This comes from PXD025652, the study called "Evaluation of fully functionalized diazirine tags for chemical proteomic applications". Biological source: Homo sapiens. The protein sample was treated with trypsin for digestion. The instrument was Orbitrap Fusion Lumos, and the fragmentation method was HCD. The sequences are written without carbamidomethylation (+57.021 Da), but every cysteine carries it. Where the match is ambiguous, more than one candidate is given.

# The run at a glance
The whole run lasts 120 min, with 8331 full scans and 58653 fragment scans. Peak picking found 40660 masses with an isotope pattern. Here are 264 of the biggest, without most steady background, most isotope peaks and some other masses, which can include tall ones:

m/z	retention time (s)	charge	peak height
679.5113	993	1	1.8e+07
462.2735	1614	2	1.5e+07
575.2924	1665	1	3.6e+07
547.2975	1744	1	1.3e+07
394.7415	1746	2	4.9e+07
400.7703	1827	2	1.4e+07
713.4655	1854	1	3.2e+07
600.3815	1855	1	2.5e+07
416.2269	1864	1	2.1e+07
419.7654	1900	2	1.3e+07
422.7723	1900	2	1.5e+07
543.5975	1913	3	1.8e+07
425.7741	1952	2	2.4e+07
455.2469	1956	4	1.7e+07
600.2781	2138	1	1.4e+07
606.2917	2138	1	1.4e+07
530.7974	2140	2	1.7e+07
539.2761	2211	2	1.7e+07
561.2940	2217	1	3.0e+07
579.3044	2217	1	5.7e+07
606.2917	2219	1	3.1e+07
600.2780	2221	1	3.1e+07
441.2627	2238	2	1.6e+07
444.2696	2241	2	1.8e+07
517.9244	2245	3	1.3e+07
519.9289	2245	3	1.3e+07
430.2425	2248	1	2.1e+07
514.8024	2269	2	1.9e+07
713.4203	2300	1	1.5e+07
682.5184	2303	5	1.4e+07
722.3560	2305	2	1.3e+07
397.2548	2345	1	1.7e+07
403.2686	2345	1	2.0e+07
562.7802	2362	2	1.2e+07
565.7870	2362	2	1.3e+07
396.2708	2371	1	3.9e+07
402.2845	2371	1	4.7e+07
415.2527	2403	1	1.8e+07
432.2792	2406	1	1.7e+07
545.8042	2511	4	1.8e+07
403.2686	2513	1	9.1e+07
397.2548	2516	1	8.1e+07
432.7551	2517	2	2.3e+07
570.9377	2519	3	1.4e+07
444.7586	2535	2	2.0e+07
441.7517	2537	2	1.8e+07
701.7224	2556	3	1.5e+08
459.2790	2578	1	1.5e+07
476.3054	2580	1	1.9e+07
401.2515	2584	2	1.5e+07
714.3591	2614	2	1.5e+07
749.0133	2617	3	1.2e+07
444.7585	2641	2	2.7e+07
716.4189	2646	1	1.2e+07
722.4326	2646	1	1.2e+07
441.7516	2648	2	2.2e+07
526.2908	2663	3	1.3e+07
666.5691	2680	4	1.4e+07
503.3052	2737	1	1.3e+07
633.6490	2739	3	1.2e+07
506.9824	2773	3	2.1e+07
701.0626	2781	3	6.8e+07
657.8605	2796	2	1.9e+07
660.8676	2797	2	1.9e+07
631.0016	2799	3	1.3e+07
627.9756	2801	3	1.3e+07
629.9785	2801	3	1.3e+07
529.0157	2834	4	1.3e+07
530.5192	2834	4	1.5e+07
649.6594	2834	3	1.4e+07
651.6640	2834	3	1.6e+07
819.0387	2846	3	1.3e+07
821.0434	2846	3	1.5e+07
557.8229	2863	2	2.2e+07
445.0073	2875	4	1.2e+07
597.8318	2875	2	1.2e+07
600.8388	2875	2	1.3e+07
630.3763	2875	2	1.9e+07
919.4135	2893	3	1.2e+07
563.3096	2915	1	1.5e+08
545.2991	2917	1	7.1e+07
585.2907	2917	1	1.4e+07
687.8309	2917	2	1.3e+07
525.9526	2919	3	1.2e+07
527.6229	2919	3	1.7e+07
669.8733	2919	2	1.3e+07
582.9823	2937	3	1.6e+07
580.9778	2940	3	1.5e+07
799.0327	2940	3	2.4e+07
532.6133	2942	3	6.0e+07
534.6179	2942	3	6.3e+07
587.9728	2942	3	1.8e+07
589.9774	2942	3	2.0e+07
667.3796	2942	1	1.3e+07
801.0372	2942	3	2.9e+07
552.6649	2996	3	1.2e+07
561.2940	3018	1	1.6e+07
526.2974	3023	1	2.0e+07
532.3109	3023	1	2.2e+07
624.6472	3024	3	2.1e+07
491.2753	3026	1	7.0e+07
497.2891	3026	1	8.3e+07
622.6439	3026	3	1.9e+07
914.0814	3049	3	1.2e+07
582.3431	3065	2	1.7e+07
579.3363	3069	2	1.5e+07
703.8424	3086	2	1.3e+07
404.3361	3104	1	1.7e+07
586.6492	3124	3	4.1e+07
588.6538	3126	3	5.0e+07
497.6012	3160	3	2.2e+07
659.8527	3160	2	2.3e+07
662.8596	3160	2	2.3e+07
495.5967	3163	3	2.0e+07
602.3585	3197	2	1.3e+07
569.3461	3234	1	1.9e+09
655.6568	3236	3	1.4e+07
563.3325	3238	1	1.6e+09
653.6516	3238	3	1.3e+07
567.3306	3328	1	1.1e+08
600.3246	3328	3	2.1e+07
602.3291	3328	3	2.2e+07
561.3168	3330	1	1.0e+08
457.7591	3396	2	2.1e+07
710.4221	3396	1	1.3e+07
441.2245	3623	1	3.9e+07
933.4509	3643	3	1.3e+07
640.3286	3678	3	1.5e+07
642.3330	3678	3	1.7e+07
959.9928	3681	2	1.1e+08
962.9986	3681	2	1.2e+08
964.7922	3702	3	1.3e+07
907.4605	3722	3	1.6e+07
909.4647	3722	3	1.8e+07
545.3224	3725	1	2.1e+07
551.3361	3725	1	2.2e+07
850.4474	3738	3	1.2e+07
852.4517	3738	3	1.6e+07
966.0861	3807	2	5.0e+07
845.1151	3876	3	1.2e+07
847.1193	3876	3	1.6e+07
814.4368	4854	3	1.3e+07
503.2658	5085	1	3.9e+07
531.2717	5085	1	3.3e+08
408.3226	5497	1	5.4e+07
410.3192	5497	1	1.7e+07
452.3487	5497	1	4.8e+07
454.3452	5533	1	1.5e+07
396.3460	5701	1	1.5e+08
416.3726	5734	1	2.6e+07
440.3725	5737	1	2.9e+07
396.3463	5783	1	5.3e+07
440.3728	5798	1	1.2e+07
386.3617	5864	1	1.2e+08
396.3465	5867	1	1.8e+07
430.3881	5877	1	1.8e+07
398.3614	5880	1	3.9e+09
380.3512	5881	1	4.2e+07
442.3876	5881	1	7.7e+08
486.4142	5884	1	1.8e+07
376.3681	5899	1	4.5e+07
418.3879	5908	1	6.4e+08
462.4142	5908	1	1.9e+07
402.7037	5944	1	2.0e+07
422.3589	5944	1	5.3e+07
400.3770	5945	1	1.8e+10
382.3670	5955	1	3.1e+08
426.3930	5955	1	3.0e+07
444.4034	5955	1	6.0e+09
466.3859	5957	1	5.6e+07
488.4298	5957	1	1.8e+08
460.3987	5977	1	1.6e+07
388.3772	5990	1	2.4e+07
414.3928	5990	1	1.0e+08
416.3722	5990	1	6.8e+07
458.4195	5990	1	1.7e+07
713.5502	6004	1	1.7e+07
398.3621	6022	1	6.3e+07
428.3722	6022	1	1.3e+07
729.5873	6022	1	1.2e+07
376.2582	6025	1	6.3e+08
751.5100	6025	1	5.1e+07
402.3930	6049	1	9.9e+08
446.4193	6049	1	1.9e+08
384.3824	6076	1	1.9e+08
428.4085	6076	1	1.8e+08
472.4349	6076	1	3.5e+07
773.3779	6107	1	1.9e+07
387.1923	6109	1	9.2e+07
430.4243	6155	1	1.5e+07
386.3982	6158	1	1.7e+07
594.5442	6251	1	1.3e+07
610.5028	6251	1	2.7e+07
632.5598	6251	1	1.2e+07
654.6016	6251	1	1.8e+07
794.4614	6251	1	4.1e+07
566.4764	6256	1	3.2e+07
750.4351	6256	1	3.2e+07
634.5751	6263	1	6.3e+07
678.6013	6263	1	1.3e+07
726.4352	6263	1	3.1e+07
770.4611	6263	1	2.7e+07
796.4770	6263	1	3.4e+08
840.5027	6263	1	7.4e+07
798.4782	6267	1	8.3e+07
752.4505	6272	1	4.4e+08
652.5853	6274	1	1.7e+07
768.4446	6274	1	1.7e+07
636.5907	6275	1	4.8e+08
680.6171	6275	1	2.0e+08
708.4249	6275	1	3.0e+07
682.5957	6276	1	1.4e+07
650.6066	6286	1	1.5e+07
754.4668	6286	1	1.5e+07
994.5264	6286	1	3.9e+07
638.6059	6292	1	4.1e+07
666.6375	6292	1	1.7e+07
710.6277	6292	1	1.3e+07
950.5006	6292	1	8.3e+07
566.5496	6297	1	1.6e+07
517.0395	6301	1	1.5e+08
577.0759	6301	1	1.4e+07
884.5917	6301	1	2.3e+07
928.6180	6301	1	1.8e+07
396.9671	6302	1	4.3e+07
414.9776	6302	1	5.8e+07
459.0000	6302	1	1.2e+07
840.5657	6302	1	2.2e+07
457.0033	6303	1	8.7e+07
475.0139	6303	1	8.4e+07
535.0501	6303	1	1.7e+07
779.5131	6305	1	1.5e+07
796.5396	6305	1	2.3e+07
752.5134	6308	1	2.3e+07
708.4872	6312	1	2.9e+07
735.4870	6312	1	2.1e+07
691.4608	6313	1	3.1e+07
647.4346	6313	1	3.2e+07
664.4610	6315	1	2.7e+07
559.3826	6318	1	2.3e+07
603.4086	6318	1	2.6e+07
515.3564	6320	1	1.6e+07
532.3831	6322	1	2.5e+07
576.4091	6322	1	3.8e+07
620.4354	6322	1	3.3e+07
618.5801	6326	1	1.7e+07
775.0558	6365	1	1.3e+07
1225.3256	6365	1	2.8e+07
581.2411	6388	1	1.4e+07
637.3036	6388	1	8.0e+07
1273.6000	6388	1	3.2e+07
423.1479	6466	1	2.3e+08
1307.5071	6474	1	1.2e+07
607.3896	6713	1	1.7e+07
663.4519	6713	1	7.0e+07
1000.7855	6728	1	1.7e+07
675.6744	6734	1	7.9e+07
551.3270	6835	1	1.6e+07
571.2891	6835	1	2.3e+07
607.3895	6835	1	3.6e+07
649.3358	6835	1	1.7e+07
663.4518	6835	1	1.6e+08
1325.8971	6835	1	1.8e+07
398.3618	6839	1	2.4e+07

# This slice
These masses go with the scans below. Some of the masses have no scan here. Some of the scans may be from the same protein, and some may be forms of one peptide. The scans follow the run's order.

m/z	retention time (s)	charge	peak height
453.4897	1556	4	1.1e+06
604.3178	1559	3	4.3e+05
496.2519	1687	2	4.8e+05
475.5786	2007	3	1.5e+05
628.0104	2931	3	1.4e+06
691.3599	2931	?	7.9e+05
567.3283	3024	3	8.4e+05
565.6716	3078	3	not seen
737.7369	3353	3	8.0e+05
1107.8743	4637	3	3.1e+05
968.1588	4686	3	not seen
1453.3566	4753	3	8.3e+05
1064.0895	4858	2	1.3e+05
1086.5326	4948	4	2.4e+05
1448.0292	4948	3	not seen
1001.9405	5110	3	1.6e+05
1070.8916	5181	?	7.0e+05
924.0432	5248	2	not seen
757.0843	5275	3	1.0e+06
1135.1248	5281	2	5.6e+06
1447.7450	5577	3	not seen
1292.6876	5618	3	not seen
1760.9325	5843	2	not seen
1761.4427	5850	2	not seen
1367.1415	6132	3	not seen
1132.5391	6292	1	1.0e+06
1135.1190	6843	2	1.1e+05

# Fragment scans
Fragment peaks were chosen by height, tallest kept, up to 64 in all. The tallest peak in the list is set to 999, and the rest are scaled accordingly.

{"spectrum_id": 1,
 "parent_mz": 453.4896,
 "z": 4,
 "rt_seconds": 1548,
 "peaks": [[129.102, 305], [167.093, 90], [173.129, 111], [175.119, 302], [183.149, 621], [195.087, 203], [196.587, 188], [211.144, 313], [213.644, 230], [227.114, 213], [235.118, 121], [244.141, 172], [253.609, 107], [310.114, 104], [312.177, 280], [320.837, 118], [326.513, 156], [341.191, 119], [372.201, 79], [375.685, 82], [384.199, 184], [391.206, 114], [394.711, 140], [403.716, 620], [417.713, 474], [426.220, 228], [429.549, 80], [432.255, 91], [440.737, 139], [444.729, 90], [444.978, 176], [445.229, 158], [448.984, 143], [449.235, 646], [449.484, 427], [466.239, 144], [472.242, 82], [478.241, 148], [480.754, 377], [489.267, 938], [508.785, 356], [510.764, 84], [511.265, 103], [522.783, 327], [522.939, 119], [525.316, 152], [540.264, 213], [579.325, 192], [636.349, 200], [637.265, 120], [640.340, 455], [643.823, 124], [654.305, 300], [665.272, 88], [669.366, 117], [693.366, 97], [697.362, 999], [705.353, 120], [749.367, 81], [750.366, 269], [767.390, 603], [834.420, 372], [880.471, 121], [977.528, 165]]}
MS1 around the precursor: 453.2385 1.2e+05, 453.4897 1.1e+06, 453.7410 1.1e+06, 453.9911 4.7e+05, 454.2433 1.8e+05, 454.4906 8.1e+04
Putative peptide: SRPLAN(+0.98)GHPILNNNHR, probability 99%
Protein: Ceramide synthase 2 (CERS2, Q96G23)
Peak assignments: 175.119 (y1), 312.177 (y2), 426.220 (y3), 540.264 (y4), 654.305 (y5), 767.390 (y6), 384.199 (y6²⁺), 880.471 (y7), 440.737 (y7²⁺), 977.528 (y8), 489.267 (y8²⁺), 326.513 (y8³⁺), 372.201 (y9³⁺), 391.206 (y10³⁺), 643.823 (y11²⁺), 429.549 (y11³⁺), 244.141 (b2), 341.191 (b3), 525.316 (b5), 640.340 (b6), 697.362 (b7), 834.420 (b8), 417.713 (b8²⁺), 466.239 (b9²⁺), 522.783 (b10²⁺), 579.325 (b11²⁺), 636.349 (b12²⁺), 693.366 (b13²⁺), 750.366 (y6-NH3), 375.685 (y6-NH3²⁺), 480.754 (y8-NH3²⁺), 227.114 (b2-NH3), 669.366 (a7), 448.984 (precursor-H2O⁴⁺), 449.235 (precursor-NH3⁴⁺), 167.093 (int GH-CO), 183.149 (int PL-CO), 195.087 (int GH), 211.144 (int PL), 235.118 (int HP), 310.114 (int N(+0.98)GH), 449.484 (precursor-NH3⁴⁺ iso1)

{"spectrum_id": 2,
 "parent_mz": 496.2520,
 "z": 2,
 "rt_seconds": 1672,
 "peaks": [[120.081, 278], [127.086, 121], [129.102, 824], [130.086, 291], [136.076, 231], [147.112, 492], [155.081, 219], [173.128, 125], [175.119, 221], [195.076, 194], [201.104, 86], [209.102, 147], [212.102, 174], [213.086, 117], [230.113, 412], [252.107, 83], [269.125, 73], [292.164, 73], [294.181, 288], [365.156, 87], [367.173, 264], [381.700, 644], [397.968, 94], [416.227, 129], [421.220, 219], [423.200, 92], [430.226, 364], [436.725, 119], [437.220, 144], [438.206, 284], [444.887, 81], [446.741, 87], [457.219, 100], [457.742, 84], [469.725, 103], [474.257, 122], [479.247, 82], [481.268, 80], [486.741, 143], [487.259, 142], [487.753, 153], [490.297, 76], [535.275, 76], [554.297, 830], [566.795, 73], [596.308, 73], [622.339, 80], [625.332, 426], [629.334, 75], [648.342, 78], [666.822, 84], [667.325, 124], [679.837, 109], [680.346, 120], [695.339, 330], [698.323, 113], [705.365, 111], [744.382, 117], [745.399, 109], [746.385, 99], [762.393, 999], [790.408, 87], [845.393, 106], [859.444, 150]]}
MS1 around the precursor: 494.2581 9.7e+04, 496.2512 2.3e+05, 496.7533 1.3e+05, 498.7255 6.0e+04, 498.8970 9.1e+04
Putative peptide: TQHAPYFK, probability 98%
Protein: Thioredoxin-dependent peroxide reductase, mitochondrial (PRDX3, P30048)
Peak assignments: 147.112 (y1), 294.181 (y2), 554.297 (y4), 625.332 (y5), 762.393 (y6), 381.700 (y6²⁺), 230.113 (b2), 367.173 (b3), 438.206 (b4), 698.323 (b6), 845.393 (b7), 423.200 (b7²⁺), 129.102 (y1-H2O), 130.086 (y1-NH3), 437.220 (y7-NH3²⁺), 212.102 (b2-H2O), 213.086 (b2-NH3), 209.102 (int HA), 120.081 (imm F), 136.076 (imm Y)

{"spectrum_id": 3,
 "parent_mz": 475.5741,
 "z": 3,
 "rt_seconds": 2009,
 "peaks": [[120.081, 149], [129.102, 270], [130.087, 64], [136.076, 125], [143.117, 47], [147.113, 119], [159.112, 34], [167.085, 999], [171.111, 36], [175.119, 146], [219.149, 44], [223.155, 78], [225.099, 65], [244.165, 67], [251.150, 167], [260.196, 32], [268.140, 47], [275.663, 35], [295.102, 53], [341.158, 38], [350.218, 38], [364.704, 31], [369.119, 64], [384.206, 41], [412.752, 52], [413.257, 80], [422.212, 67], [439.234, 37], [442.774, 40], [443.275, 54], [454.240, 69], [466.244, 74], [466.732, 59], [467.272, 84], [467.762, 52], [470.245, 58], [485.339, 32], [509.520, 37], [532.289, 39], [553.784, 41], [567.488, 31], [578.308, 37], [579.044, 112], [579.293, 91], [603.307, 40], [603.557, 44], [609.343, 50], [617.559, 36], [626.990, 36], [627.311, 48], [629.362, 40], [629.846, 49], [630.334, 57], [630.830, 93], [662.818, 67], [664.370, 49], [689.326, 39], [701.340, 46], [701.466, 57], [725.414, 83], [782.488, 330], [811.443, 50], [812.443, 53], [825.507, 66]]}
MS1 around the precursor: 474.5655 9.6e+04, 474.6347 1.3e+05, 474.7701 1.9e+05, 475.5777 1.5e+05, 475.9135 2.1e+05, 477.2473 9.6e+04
Putative peptide: VAM(+15.99)HYQMSVTLK selected as M+1, probability 55% or VAMHYQM(+15.99)SVTLK selected as M+1, probability 15% or another sequence or form, probability 30%
The site of the modification is ambiguous.
Protein: Protein jagunal homolog 1 (JAGN1, Q8N5M9), if the peptide is right
Peak assignments (first sequence): 147.113 (y1), 260.196 (y2), 553.784 (y9²⁺), 627.311 (y10²⁺), 662.818 (y11²⁺), 171.111 (b2), 129.102 (y1-H2O), 130.087 (y1-NH3), 143.117 (a2), 136.076 (imm Y)

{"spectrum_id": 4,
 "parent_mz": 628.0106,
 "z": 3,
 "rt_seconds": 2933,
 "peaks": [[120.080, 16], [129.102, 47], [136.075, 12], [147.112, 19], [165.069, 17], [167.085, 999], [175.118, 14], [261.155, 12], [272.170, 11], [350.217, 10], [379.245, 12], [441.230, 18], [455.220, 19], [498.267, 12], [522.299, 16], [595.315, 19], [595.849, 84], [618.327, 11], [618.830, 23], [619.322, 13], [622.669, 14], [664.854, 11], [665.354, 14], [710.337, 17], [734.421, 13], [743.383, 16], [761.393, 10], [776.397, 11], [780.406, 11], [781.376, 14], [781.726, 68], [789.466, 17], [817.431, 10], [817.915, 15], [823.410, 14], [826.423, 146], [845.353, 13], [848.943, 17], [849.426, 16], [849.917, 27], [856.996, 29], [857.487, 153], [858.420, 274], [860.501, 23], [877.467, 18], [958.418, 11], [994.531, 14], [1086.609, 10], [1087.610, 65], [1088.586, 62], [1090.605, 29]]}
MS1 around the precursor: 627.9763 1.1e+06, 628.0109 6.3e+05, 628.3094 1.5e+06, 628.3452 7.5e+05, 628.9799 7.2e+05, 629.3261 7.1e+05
Putative peptide: KNGGLGHMNIALLSDLTK, probability 90%
Protein: Thioredoxin-dependent peroxide reductase, mitochondrial (PRDX3, P30048)
Peak assignments: 147.112 (y1), 789.466 (y7), 860.501 (y8), 877.467 (y17²⁺), 455.220 (b9²⁺), 761.393 (b15²⁺), 129.102 (y1-H2O), 595.315 (b12-NH3²⁺), 272.170 (a3)

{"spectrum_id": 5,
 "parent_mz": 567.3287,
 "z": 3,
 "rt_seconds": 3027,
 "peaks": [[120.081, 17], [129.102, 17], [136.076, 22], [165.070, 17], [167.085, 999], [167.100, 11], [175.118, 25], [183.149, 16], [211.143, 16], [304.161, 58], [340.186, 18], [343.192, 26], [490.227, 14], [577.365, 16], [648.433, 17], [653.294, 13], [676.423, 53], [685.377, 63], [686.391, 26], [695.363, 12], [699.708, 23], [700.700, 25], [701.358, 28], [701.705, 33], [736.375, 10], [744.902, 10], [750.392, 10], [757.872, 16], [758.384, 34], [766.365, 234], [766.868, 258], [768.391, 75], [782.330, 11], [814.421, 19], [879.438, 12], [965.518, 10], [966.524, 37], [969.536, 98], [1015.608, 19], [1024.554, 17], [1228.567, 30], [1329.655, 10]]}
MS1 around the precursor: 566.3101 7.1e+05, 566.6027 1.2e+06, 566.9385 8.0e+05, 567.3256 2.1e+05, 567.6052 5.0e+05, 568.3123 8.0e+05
Putative peptide: RHLGLVPLEPGGWLR, probability 90%
Protein: Insulin receptor substrate 4 (IRS4, O14654)
Peak assignments: 175.118 (y1), 685.377 (y6), 343.192 (y6²⁺), 814.421 (y7), 1024.554 (y9), 676.423 (b6), 1015.608 (b9), 648.433 (a6)

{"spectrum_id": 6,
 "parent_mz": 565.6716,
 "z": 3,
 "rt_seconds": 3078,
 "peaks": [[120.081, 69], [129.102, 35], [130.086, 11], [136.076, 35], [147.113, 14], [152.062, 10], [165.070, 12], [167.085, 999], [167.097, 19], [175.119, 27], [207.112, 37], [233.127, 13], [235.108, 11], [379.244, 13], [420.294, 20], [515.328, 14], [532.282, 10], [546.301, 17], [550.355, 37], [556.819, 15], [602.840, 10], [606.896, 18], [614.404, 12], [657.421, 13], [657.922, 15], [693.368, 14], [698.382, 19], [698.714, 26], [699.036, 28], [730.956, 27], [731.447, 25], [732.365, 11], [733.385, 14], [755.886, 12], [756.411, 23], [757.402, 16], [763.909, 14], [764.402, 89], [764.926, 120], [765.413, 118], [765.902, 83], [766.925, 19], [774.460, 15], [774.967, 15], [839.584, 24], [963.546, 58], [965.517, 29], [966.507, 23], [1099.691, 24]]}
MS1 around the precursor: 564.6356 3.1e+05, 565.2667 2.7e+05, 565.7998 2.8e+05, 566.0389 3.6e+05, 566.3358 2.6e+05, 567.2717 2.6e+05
Putative peptide: FSFTLPYPVKIKVR, probability 99%
Protein: Very-long-chain (3R)-3-hydroxyacyl-CoA dehydratase 3 (HACD3, Q9P035)
Peak assignments: 175.119 (y1), 839.584 (y7), 420.294 (y7²⁺), 1099.691 (y9), 550.355 (y9²⁺), 606.896 (y10²⁺), 657.421 (y11²⁺), 730.956 (y12²⁺), 774.460 (y13²⁺), 235.108 (b2), 693.368 (b6), 207.112 (a2), 120.081 (imm F), 136.076 (imm Y), 657.922 (y11²⁺ iso1), 774.967 (y13²⁺ iso1)

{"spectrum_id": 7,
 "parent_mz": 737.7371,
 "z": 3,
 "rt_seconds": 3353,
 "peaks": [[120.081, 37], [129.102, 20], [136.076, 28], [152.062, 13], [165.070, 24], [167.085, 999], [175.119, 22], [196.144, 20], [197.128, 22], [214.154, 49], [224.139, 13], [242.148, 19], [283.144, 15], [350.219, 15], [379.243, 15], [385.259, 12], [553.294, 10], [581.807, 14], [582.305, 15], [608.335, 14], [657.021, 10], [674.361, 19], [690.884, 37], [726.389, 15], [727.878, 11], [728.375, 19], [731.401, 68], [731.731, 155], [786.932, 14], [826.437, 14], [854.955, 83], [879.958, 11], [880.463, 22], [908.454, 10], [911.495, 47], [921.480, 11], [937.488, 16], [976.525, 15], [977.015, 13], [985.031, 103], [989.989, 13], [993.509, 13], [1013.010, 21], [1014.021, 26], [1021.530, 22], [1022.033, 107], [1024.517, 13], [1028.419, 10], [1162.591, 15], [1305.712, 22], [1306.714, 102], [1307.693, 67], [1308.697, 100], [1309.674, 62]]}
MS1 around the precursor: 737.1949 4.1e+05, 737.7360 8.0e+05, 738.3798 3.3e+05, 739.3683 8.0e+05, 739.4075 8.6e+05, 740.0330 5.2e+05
Putative peptide: QIFNGTFVKLNKASINM(+15.99)LR selected as M+1, probability 45% or another sequence or form, probability 55%
Protein: Large ribosomal subunit protein uL30 (RPL7, P18124), if the peptide is right
Peak assignments: 175.119 (y1), 911.495 (y16²⁺), 985.031 (y17²⁺), 657.021 (y17³⁺), 242.148 (b2), 731.401 (b13²⁺), 976.525 (y17-NH3²⁺), 224.139 (b2-H2O), 214.154 (a2), 731.731 (precursor-NH3³⁺), 120.081 (imm F)

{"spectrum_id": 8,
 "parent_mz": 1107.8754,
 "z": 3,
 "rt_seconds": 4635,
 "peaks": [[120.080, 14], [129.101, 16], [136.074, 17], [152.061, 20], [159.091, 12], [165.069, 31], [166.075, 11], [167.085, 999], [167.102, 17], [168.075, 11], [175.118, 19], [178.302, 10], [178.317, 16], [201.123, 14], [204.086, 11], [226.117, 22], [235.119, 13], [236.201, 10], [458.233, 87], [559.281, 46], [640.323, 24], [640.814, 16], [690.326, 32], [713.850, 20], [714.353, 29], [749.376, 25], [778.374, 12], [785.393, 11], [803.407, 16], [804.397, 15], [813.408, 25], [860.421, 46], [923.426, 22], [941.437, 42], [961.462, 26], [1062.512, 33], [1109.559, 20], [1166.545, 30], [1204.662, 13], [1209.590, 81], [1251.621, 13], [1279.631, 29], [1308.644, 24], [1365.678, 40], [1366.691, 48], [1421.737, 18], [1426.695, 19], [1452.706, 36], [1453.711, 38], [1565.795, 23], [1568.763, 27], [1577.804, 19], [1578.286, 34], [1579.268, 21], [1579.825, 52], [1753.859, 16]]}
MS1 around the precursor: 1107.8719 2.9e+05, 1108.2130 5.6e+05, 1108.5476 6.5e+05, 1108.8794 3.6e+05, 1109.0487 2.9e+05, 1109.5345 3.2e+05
Putative peptide: HPEDVLSYPQLFAAGMLSGVFTTGIMTPGER, probability 99%
Protein: Mitochondrial carnitine/acylcarnitine carrier protein (SLC25A20, O43772)
Peak assignments: 175.118 (y1), 458.233 (y4), 559.281 (y5), 690.326 (y6), 803.407 (y7), 860.421 (y8), 961.462 (y9), 1062.512 (y10), 1209.590 (y11), 1308.644 (y12), 1365.678 (y13), 1452.706 (y14), 1565.795 (y15), 1753.859 (y17), 235.119 (b2), 778.374 (b7), 941.437 (b8), 1166.545 (b10), 1279.631 (b11), 640.323 (b11²⁺), 1426.695 (b12), 713.850 (b12²⁺), 749.376 (b13²⁺), 1568.763 (b14), 813.408 (b15²⁺), 785.393 (y7-H2O), 923.426 (b8-H2O), 804.397 (b15-H2O²⁺), 1251.621 (b24-NH3²⁺), 120.080 (imm F), 136.074 (imm Y), 714.353 (b12²⁺ iso1), 1366.691 (y13 iso1), 1453.711 (y14 iso1)

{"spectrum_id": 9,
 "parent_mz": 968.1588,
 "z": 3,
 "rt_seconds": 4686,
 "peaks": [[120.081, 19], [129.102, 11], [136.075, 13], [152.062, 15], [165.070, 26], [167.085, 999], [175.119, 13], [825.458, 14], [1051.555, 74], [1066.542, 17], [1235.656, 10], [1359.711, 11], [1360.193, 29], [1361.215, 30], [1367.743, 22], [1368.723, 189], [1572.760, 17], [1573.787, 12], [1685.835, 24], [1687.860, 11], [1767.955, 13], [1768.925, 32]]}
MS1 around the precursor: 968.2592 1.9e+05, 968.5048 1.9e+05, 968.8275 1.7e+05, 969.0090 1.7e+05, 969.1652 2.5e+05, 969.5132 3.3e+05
Putative peptide: LGGLACQTALVFHLDTLGASMDAGTILR selected as M+1, probability 10% or LGGLACQ(+0.98)TALVFHLDTLGASMDAGTILR, probability 10% or DEKLDAQVRAAVEM(+15.99)YIEDWVIVHR selected as M+1, probability 10% or another sequence or form, probability 70%
Protein: Major facilitator superfamily domain-containing protein 3 (MFSD3, Q96ES6), if the peptide is right
Peak assignments (first sequence): 175.119 (y1), 1368.723 (b13), 120.081 (imm F)

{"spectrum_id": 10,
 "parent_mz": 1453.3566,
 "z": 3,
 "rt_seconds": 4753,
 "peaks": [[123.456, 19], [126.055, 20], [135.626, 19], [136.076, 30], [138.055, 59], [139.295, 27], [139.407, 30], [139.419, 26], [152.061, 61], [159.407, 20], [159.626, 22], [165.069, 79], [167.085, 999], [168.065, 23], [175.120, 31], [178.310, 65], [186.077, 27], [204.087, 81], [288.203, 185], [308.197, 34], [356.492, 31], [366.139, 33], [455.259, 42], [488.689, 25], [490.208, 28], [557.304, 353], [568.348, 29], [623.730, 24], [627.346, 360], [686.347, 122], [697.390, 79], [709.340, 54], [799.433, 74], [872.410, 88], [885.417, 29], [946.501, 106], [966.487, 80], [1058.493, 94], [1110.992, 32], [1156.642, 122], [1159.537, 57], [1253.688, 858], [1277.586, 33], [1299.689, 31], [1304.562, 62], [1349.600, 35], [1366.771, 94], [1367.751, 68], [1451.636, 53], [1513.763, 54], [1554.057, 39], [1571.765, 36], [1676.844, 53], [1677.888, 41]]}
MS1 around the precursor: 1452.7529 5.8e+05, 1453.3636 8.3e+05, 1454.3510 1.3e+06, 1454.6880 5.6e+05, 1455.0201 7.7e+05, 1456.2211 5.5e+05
Putative peptide: SIGHQWYWTYEYTDYGGLIFNSYM(+15.99)LPPLFLEPGDLR, probability 90%
Protein: Cytochrome c oxidase subunit 2 (MT-CO2, P00403)
Peak assignments: 175.120 (y1), 288.203 (y2), 557.304 (y5), 686.347 (y6), 799.433 (y7), 946.501 (y8), 1156.642 (y10), 1253.688 (y11), 627.346 (y11²⁺), 1366.771 (y12), 1676.844 (y14), 709.340 (b6), 872.410 (b7), 1058.493 (b8), 1159.537 (b9), 1451.636 (b11), 1110.992 (b18²⁺), 1304.562 (b10-H2O), 308.197 (int LPP), 568.348 (int PPLFL), 697.390 (int PPLFLE), 136.076 (imm Y)

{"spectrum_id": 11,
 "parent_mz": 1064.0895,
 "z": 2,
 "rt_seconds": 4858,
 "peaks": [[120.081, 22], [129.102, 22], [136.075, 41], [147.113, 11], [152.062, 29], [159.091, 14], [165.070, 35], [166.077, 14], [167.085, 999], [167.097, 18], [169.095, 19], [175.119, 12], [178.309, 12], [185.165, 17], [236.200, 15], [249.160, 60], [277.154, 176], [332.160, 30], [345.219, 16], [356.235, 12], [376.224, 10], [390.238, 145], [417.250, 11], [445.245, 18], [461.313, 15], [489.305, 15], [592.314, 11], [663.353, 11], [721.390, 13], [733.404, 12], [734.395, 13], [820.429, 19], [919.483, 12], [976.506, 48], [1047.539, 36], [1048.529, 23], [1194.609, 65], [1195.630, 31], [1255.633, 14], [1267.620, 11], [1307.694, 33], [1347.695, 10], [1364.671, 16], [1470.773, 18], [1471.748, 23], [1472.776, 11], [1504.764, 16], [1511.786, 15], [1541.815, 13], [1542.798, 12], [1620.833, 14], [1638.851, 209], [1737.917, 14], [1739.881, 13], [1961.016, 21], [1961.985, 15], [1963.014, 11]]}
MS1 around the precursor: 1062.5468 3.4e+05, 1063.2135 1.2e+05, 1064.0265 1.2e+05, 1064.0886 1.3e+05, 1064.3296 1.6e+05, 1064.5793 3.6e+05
Putative peptide: YLLVPAYIFAGWSIADSLK, probability 90%
Protein: Dol-P-Glc:Glc(2)Man(9)GlcNAc(2)-PP-Dol alpha-1,2-glucosyltransferase (ALG10, Q5BKT4) (or a close relative)
Peak assignments: 147.113 (y1), 733.404 (y7), 919.483 (y8), 976.506 (y9), 1047.539 (y10), 1194.609 (y11), 1307.694 (y12), 1470.773 (y13), 1541.815 (y14), 1638.851 (y15), 1737.917 (y16), 277.154 (b2), 390.238 (b3), 489.305 (b4), 129.102 (y1-H2O), 1620.833 (y15-H2O), 1963.014 (b18-H2O), 249.160 (a2), 461.313 (a4), 332.160 (int PAY), 445.245 (int PAYI), 592.314 (int PAYIF), 120.081 (imm F), 136.075 (imm Y), 159.091 (imm W)

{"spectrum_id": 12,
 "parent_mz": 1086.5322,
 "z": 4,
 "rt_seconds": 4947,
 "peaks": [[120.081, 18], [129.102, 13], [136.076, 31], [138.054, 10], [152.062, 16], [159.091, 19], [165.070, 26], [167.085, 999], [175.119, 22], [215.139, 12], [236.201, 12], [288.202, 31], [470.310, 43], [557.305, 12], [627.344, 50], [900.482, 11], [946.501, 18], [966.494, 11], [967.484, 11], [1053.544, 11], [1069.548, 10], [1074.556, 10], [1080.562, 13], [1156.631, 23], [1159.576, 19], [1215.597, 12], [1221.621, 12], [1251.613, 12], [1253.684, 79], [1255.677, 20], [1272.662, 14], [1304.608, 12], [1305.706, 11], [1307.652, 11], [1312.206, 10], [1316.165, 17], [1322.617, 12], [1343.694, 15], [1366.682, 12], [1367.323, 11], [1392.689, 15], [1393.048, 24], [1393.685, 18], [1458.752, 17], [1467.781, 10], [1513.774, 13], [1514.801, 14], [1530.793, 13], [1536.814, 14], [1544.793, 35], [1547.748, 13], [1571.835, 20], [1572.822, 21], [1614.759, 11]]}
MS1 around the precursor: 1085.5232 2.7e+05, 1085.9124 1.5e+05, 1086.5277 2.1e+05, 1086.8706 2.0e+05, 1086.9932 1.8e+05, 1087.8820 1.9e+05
Putative peptide: SIGHQWYWTYEYTDYGGLIFNSYMLPPLFLEPGDLR selected as M+1, probability 50% or SIGHQWYWTYEYTDYGGLIFN(+0.98)SYMLPPLFLEPGDLR, probability 5% or another sequence or form, probability 45%
A deamidated peptide is hard to tell from a heavier isotope of the unmodified one.
Protein: Cytochrome c oxidase subunit 2 (MT-CO2, P00403), if the peptide is right
Peak assignments (first sequence): 175.119 (y1), 288.202 (y2), 557.305 (y5), 946.501 (y8), 1156.631 (y10), 1253.684 (y11), 627.344 (y11²⁺), 120.081 (imm F), 136.076 (imm Y), 159.091 (imm W)

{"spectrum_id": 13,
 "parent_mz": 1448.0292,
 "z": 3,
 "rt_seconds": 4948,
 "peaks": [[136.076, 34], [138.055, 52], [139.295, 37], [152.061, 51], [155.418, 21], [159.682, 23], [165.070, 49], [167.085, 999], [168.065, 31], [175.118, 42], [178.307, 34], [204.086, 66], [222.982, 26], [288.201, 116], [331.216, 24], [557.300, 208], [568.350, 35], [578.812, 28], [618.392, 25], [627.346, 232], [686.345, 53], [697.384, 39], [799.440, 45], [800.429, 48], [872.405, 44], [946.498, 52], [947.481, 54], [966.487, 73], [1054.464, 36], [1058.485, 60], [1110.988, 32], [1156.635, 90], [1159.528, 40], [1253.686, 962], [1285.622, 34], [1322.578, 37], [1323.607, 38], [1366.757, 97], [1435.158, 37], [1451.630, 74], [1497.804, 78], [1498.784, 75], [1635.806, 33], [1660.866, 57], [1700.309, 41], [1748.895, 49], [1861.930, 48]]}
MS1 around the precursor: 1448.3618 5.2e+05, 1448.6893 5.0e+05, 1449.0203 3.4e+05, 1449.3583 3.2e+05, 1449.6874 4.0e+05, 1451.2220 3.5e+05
Relative to scan 10, this peptide measures about 15.98 Da lighter. Shared peaks include scan 10's y5, y6, y7, y8, y10, y11, y11²⁺ and y12. Shifted by that mass: that scan's y14 to 1660.866.
Putative peptide: SIGHQWYWTYEYTDYGGLIFNSYMLPPLFLEPGDLR, probability 99%
Protein: Cytochrome c oxidase subunit 2 (MT-CO2, P00403)
Peak assignments: 175.118 (y1), 288.201 (y2), 557.300 (y5), 686.345 (y6), 799.440 (y7), 946.498 (y8), 1156.635 (y10), 578.812 (y10²⁺), 1253.686 (y11), 627.346 (y11²⁺), 1366.757 (y12), 1497.804 (y13), 1660.866 (y14), 1861.930 (y16), 872.405 (b7), 1058.485 (b8), 1159.528 (b9), 1322.578 (b10), 1451.630 (b11), 1110.988 (b18²⁺), 568.350 (int PPLFL), 136.076 (imm Y)

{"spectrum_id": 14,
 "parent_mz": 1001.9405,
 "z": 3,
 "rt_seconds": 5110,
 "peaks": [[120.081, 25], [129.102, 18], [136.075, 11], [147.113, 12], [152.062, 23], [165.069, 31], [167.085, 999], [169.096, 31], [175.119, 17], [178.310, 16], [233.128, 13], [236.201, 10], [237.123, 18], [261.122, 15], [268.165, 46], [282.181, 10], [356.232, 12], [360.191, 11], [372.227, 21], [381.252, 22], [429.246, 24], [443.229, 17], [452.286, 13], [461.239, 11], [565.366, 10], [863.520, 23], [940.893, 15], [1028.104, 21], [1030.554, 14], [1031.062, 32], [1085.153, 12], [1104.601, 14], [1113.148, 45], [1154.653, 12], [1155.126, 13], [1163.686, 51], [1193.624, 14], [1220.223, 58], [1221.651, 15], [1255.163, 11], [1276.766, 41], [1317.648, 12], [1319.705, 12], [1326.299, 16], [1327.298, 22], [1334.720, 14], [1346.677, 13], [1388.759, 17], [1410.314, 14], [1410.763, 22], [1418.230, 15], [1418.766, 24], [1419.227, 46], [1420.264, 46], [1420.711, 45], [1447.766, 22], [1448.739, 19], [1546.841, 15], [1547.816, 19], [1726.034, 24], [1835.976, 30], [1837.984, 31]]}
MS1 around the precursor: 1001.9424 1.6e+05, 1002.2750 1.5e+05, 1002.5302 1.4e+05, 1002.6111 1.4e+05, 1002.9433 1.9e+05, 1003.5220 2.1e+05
Putative peptide: LAPAVLLTGLTEVPVPTRFLFLLLGPAGK, probability 90%
Protein: Sodium bicarbonate cotransporter 3 (SLC4A7, Q9Y6M7)
Peak assignments: 147.113 (y1), 372.227 (y4), 429.246 (y5), 1726.034 (y16), 863.520 (y16²⁺), 1028.104 (y19²⁺), 1113.148 (y21²⁺), 1163.686 (y22²⁺), 1220.223 (y23²⁺), 1276.766 (y24²⁺), 1326.299 (y25²⁺), 282.181 (b3), 452.286 (b5), 565.366 (b6), 129.102 (y1-H2O), 120.081 (imm F)

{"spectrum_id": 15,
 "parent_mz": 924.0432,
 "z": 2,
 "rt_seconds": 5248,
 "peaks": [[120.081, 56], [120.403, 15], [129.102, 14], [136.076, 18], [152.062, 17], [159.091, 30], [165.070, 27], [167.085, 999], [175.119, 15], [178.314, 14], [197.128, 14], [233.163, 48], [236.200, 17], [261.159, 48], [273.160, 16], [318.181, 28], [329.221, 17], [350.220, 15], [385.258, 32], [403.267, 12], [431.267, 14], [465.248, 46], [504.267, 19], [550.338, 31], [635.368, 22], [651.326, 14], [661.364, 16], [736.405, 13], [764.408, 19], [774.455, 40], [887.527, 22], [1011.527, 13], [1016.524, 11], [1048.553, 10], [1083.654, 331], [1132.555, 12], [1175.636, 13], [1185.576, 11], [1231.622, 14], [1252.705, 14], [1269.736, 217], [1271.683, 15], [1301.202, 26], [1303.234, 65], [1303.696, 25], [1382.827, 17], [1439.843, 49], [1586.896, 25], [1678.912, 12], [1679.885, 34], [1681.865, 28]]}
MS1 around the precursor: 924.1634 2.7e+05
Putative peptide: FLFGIWPVILFEPLR, probability 90%
Protein: Alkaline ceramidase 3 (ACER3, Q9NUN7)
Peak assignments: 175.119 (y1), 385.258 (y3), 661.364 (y5), 774.455 (y6), 887.527 (y7), 1083.654 (y9), 1269.736 (y10), 635.368 (y10²⁺), 1382.827 (y11), 1439.843 (y12), 1586.896 (y13), 261.159 (b2), 465.248 (b4), 764.408 (b6), 1252.705 (y10-NH3), 233.163 (a2), 318.181 (int LFG), 431.267 (int LFGI), 120.081 (imm F), 159.091 (imm W)

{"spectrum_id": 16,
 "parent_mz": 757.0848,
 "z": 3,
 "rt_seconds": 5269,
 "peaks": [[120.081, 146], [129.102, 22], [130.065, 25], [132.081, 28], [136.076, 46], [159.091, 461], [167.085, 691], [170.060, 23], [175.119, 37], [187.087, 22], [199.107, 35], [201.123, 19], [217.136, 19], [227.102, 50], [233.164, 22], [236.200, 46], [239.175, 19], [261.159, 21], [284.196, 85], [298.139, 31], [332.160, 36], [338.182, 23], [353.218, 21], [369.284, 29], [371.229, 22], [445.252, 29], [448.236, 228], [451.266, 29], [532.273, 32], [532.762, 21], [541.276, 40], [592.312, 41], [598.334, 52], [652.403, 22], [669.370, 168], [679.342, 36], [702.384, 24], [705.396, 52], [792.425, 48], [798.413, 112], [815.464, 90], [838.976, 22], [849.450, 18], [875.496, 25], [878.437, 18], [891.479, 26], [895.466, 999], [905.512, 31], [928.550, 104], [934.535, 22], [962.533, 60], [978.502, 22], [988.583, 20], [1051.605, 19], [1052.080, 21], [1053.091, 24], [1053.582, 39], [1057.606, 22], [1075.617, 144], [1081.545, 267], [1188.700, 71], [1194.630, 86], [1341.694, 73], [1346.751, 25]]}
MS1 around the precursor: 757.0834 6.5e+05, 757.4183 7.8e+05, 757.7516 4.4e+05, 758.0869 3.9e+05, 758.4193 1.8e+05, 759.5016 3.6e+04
Putative peptide: LGLISPAYLFLWPEAFLYR, probability 95%
Protein: Derlin-1 (DERL1, Q9BUN8)
Peak assignments: 175.119 (y1), 338.182 (y2), 451.266 (y3), 598.334 (y4), 669.370 (y5), 798.413 (y6), 895.466 (y7), 448.236 (y7²⁺), 1081.545 (y8), 541.276 (y8²⁺), 1194.630 (y9), 1341.694 (y10), 284.196 (b3), 652.403 (b7), 815.464 (b8), 928.550 (b9), 1075.617 (b10), 1188.700 (b11), 878.437 (y7-NH3), 532.273 (y8-H2O²⁺), 532.762 (y8-NH3²⁺), 1057.606 (b10-H2O), 199.107 (int PE-CO), 201.123 (int IS), 227.102 (int PE), 233.164 (int LF-CO), 261.159 (int LF), 298.139 (int PEA), 332.160 (int PAY), 371.229 (int GLIS), 592.312 (int PAYLF), 705.396 (int PAYLFL), 120.081 (imm F), 136.076 (imm Y), 159.091 (imm W)

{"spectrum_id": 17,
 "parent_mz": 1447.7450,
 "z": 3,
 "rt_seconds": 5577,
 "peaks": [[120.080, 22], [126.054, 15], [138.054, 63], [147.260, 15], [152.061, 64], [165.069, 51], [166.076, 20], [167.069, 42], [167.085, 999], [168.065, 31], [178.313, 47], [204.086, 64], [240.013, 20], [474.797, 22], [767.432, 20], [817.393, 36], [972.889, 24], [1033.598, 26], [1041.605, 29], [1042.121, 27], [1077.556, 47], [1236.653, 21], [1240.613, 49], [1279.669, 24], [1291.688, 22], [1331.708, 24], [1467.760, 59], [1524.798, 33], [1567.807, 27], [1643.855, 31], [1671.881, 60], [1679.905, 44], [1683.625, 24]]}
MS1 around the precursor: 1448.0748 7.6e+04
Putative peptide: FQIWRPITATFYFPVGPGTGFLYLVNLYFLYQYSTR selected as M+2, probability 55% or another sequence or form, probability 45%
Protein: Derlin-1 (DERL1, Q9BUN8), if the peptide is right
Peak assignments: 817.393 (y6), 1077.556 (y8), 1240.613 (y9), 1467.760 (y11), 1679.905 (y13), 1236.653 (y21²⁺), 1524.798 (b12), 1671.881 (b13), 120.080 (imm F)

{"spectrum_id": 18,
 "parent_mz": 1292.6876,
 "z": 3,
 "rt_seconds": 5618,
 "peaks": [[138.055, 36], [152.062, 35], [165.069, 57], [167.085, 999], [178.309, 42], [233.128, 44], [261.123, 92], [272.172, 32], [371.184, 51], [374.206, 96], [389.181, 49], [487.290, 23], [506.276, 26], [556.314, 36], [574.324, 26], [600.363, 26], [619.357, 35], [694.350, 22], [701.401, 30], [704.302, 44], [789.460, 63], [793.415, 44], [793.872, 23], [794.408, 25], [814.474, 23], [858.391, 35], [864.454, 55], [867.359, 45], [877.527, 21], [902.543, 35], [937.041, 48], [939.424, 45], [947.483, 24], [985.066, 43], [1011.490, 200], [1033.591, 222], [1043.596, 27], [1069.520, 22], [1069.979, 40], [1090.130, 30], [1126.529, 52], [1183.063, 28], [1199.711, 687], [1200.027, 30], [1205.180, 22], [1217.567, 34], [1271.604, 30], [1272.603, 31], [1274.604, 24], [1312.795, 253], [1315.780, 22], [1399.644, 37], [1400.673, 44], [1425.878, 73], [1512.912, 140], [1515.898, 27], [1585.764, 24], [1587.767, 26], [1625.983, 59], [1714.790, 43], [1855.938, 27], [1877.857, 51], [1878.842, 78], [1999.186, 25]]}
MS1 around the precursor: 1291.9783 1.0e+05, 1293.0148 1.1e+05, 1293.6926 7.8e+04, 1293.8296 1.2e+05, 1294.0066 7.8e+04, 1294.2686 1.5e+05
Putative peptide: LLSHDQVAM(+15.99)PYQWEYPYLLSILPSLLGLLSFPR, probability 99%
Protein: Protein jagunal homolog 1 (JAGN1, Q8N5M9)
Peak assignments: 272.172 (y2), 506.276 (y4), 619.357 (y5), 789.460 (y7), 902.543 (y8), 1199.711 (y11), 600.363 (y11²⁺), 1312.795 (y12), 1425.878 (y13), 1512.912 (y14), 1625.983 (y15), 1999.186 (y18), 694.350 (b6), 793.415 (b7), 864.454 (b8), 1011.490 (b9), 1271.604 (b11), 1399.644 (b12), 1585.764 (b13), 1714.790 (b14), 1877.857 (b15), 939.424 (b15²⁺), 1217.567 (b20-NH3²⁺), 233.128 (int PY-CO), 261.123 (int PY), 374.206 (int PYL), 389.181 (int PYQ), 487.290 (int PYLL), 574.324 (int PYLLS), 704.302 (int PYQWE), 867.359 (int PYQWEY), 1272.603 (b11 iso1)

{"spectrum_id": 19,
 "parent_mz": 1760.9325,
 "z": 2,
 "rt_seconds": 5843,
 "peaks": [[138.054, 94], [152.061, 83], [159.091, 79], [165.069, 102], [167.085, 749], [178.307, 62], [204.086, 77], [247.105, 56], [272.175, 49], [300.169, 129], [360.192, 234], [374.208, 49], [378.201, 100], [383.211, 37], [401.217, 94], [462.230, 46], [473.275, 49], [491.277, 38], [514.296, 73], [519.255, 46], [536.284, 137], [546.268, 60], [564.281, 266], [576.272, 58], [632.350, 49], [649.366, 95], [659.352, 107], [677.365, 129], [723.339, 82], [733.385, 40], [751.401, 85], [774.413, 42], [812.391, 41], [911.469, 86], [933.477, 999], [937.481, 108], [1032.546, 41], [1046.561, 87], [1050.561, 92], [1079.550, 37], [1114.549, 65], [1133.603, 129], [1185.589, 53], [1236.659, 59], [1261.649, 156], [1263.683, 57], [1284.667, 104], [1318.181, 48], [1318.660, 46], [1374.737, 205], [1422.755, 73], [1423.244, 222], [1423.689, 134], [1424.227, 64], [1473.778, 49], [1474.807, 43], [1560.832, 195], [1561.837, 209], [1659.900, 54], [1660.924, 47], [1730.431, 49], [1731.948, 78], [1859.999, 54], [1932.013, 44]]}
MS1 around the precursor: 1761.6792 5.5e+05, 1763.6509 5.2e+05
Putative peptide: YTLWIPLYPLGCLAEAVSVIQSIPIFNETGR, probability 98%
Protein: Very-long-chain (3R)-3-hydroxyacyl-CoA dehydratase 3 (HACD3, Q9P035)
Peak assignments: 462.230 (y4), 576.272 (y5), 723.339 (y6), 933.477 (y8), 1046.561 (y9), 1133.603 (y10), 1261.649 (y11), 1374.737 (y12), 1560.832 (y14), 1659.900 (y15), 1859.999 (y17), 1422.755 (y26²⁺), 378.201 (b3), 564.281 (b4), 677.365 (b5), 774.413 (b6), 1050.561 (b8), 247.105 (b2-H2O), 360.192 (b3-H2O), 546.268 (b4-H2O), 659.352 (b5-H2O), 1032.546 (b8-H2O), 536.284 (a4), 649.366 (a5), 272.175 (int LW-CO), 300.169 (int LW), 374.208 (int PLY), 401.217 (int TLW), 159.091 (imm W), 1561.837 (y14 iso1)

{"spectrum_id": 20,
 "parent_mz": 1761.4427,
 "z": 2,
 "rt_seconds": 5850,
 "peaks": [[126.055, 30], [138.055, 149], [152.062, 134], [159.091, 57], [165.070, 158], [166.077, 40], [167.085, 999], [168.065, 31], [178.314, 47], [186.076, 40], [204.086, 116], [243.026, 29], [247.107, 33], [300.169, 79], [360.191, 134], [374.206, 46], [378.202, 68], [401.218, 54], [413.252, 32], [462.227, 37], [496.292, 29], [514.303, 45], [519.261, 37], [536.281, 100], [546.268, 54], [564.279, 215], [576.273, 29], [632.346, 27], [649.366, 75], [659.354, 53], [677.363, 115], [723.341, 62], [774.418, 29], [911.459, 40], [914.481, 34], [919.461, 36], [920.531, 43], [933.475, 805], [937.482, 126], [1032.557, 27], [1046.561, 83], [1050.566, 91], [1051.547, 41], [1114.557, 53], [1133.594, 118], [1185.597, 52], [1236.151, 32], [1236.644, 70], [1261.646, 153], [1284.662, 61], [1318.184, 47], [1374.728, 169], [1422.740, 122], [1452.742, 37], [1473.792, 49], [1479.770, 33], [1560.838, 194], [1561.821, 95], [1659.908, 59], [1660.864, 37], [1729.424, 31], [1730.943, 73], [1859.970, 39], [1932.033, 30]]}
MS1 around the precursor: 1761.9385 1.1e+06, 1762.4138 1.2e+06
Putative peptide: YTLWIPLYPLGCLAEAVSVIQSIPIFNETGR selected as M+1, probability 85% or another sequence or form, probability 15%
Protein: Very-long-chain (3R)-3-hydroxyacyl-CoA dehydratase 3 (HACD3, Q9P035)
Peak assignments: 462.227 (y4), 576.273 (y5), 723.341 (y6), 933.475 (y8), 1046.561 (y9), 1133.594 (y10), 1261.646 (y11), 1374.728 (y12), 1473.792 (y13), 1560.838 (y14), 1659.908 (y15), 1730.943 (y16), 1859.970 (y17), 1236.151 (y23²⁺), 1422.740 (y26²⁺), 378.202 (b3), 564.279 (b4), 677.363 (b5), 774.418 (b6), 1050.566 (b8), 247.107 (b2-H2O), 360.191 (b3-H2O), 546.268 (b4-H2O), 659.354 (b5-H2O), 1032.557 (b8-H2O), 649.366 (a5), 300.169 (int LW), 374.206 (int PLY), 401.218 (int TLW), 413.252 (int LWI), 514.303 (int TLWI), 159.091 (imm W), 1236.644 (y23²⁺ iso1)

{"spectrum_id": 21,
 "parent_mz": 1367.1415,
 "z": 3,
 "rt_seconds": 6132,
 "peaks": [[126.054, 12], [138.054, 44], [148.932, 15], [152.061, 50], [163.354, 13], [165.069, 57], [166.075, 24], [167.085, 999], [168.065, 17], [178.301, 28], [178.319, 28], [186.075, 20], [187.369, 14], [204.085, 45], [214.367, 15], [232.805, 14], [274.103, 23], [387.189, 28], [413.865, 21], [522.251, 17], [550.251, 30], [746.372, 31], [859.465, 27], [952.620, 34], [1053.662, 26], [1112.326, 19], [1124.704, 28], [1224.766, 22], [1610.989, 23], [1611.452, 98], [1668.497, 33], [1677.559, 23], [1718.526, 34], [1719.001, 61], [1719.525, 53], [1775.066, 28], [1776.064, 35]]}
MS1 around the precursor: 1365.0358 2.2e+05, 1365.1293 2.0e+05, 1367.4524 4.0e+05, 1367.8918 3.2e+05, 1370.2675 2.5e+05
Putative peptide: ASDLYITLPLALLFLIVRYFFELYVATPLAALLNIK selected as M+1, probability 90%
Protein: Ceramide synthase 2 (CERS2, Q96G23)
Peak assignments: 952.620 (y9), 1053.662 (y10), 1124.704 (y11), 1611.452 (y28²⁺), 1718.526 (y30²⁺), 1775.066 (y31²⁺), 274.103 (b3), 387.189 (b4), 550.251 (b5), 746.372 (b7-H2O), 859.465 (b8-H2O)

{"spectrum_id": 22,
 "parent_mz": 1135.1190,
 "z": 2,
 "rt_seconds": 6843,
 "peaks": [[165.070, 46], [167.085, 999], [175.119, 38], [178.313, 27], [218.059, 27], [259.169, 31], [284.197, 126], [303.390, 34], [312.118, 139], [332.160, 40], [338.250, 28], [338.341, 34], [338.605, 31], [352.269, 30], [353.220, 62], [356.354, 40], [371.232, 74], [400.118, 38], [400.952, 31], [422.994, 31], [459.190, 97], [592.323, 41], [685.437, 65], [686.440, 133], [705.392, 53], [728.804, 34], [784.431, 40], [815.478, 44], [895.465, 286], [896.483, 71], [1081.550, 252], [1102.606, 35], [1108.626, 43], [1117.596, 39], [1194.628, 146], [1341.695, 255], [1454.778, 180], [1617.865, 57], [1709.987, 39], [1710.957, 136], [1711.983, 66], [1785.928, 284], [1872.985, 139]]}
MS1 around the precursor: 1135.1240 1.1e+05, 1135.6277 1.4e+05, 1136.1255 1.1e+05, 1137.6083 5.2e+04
Same neutral mass as scan 16, in a different charge state, but 26 min later. The peaks in common include that scan's b3, b8, y1, y7, y8, y9 and y10.
Putative peptide: LGLISPAYLFLWPEAFLYR, probability 99%
Protein: Derlin-1 (DERL1, Q9BUN8)
Peak assignments: 175.119 (y1), 895.465 (y7), 1081.550 (y8), 1194.628 (y9), 1341.695 (y10), 1454.778 (y11), 1617.865 (y12), 1785.928 (y14), 1872.985 (y15), 284.197 (b3), 815.478 (b8), 332.160 (int PAY), 371.232 (int GLIS)

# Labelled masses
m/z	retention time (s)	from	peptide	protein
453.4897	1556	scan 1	SRPLAN(+0.98)GHPILNNNHR	CERS2
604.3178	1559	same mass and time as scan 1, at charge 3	SRPLAN(+0.98)GHPILNNNHR	CERS2
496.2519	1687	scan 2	TQHAPYFK	PRDX3
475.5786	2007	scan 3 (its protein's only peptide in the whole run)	VAM(+15.99)HYQMSVTLK selected as M+1 (uncertain)	JAGN1, if the peptide is right (rests on one peptide)
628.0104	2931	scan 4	KNGGLGHMNIALLSDLTK	PRDX3
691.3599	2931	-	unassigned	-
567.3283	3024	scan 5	RHLGLVPLEPGGWLR	IRS4
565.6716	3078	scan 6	FSFTLPYPVKIKVR	HACD3
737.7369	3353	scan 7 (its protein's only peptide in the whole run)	QIFNGTFVKLNKASINM(+15.99)LR selected as M+1 (only a guess)	RPL7, if the peptide is right (rests on one peptide)
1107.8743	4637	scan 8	HPEDVLSYPQLFAAGMLSGVFTTGIMTPGER	SLC25A20
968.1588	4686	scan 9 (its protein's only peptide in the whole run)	LGGLACQTALVFHLDTLGASMDAGTILR selected as M+1 (only a guess)	MFSD3, if the peptide is right (rests on one peptide)
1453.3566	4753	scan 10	SIGHQWYWTYEYTDYGGLIFNSYM(+15.99)LPPLFLEPGDLR	MT-CO2
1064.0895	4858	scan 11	YLLVPAYIFAGWSIADSLK	ALG10 (or a close relative)
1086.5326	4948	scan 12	SIGHQWYWTYEYTDYGGLIFNSYMLPPLFLEPGDLR selected as M+1 (uncertain)	MT-CO2, if the peptide is right
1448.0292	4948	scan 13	SIGHQWYWTYEYTDYGGLIFNSYMLPPLFLEPGDLR	MT-CO2
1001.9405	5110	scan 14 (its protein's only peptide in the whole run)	LAPAVLLTGLTEVPVPTRFLFLLLGPAGK	SLC4A7 (rests on one peptide)
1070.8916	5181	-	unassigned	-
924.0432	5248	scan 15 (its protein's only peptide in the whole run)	FLFGIWPVILFEPLR	ACER3 (rests on one peptide)
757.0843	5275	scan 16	LGLISPAYLFLWPEAFLYR	DERL1
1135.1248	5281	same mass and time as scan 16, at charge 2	LGLISPAYLFLWPEAFLYR	DERL1
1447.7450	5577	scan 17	FQIWRPITATFYFPVGPGTGFLYLVNLYFLYQYSTR selected as M+2 (uncertain)	DERL1, if the peptide is right
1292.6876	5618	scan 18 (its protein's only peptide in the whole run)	LLSHDQVAM(+15.99)PYQWEYPYLLSILPSLLGLLSFPR	JAGN1 (rests on one peptide)
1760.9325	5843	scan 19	YTLWIPLYPLGCLAEAVSVIQSIPIFNETGR	HACD3
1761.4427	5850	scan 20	YTLWIPLYPLGCLAEAVSVIQSIPIFNETGR selected as M+1	HACD3
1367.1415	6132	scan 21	ASDLYITLPLALLFLIVRYFFELYVATPLAALLNIK selected as M+1	CERS2
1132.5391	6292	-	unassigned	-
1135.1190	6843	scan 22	LGLISPAYLFLWPEAFLYR	DERL1

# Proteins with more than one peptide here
- Scans 1 and 21: 2 peptides of Ceramide synthase 2 (CERS2, Q96G23). These scans cover residues 36-71 and 362-377 of its 380 residues.
- Scans 2 and 4: 2 peptides of Thioredoxin-dependent peroxide reductase, mitochondrial (PRDX3, P30048). These scans cover residues 66-73 and 149-166 of its 256 residues.
- Scans 6, 19 and 20: 2 peptides of Very-long-chain (3R)-3-hydroxyacyl-CoA dehydratase 3 (HACD3, Q9P035). These scans cover residues 279-323 of its 362 residues.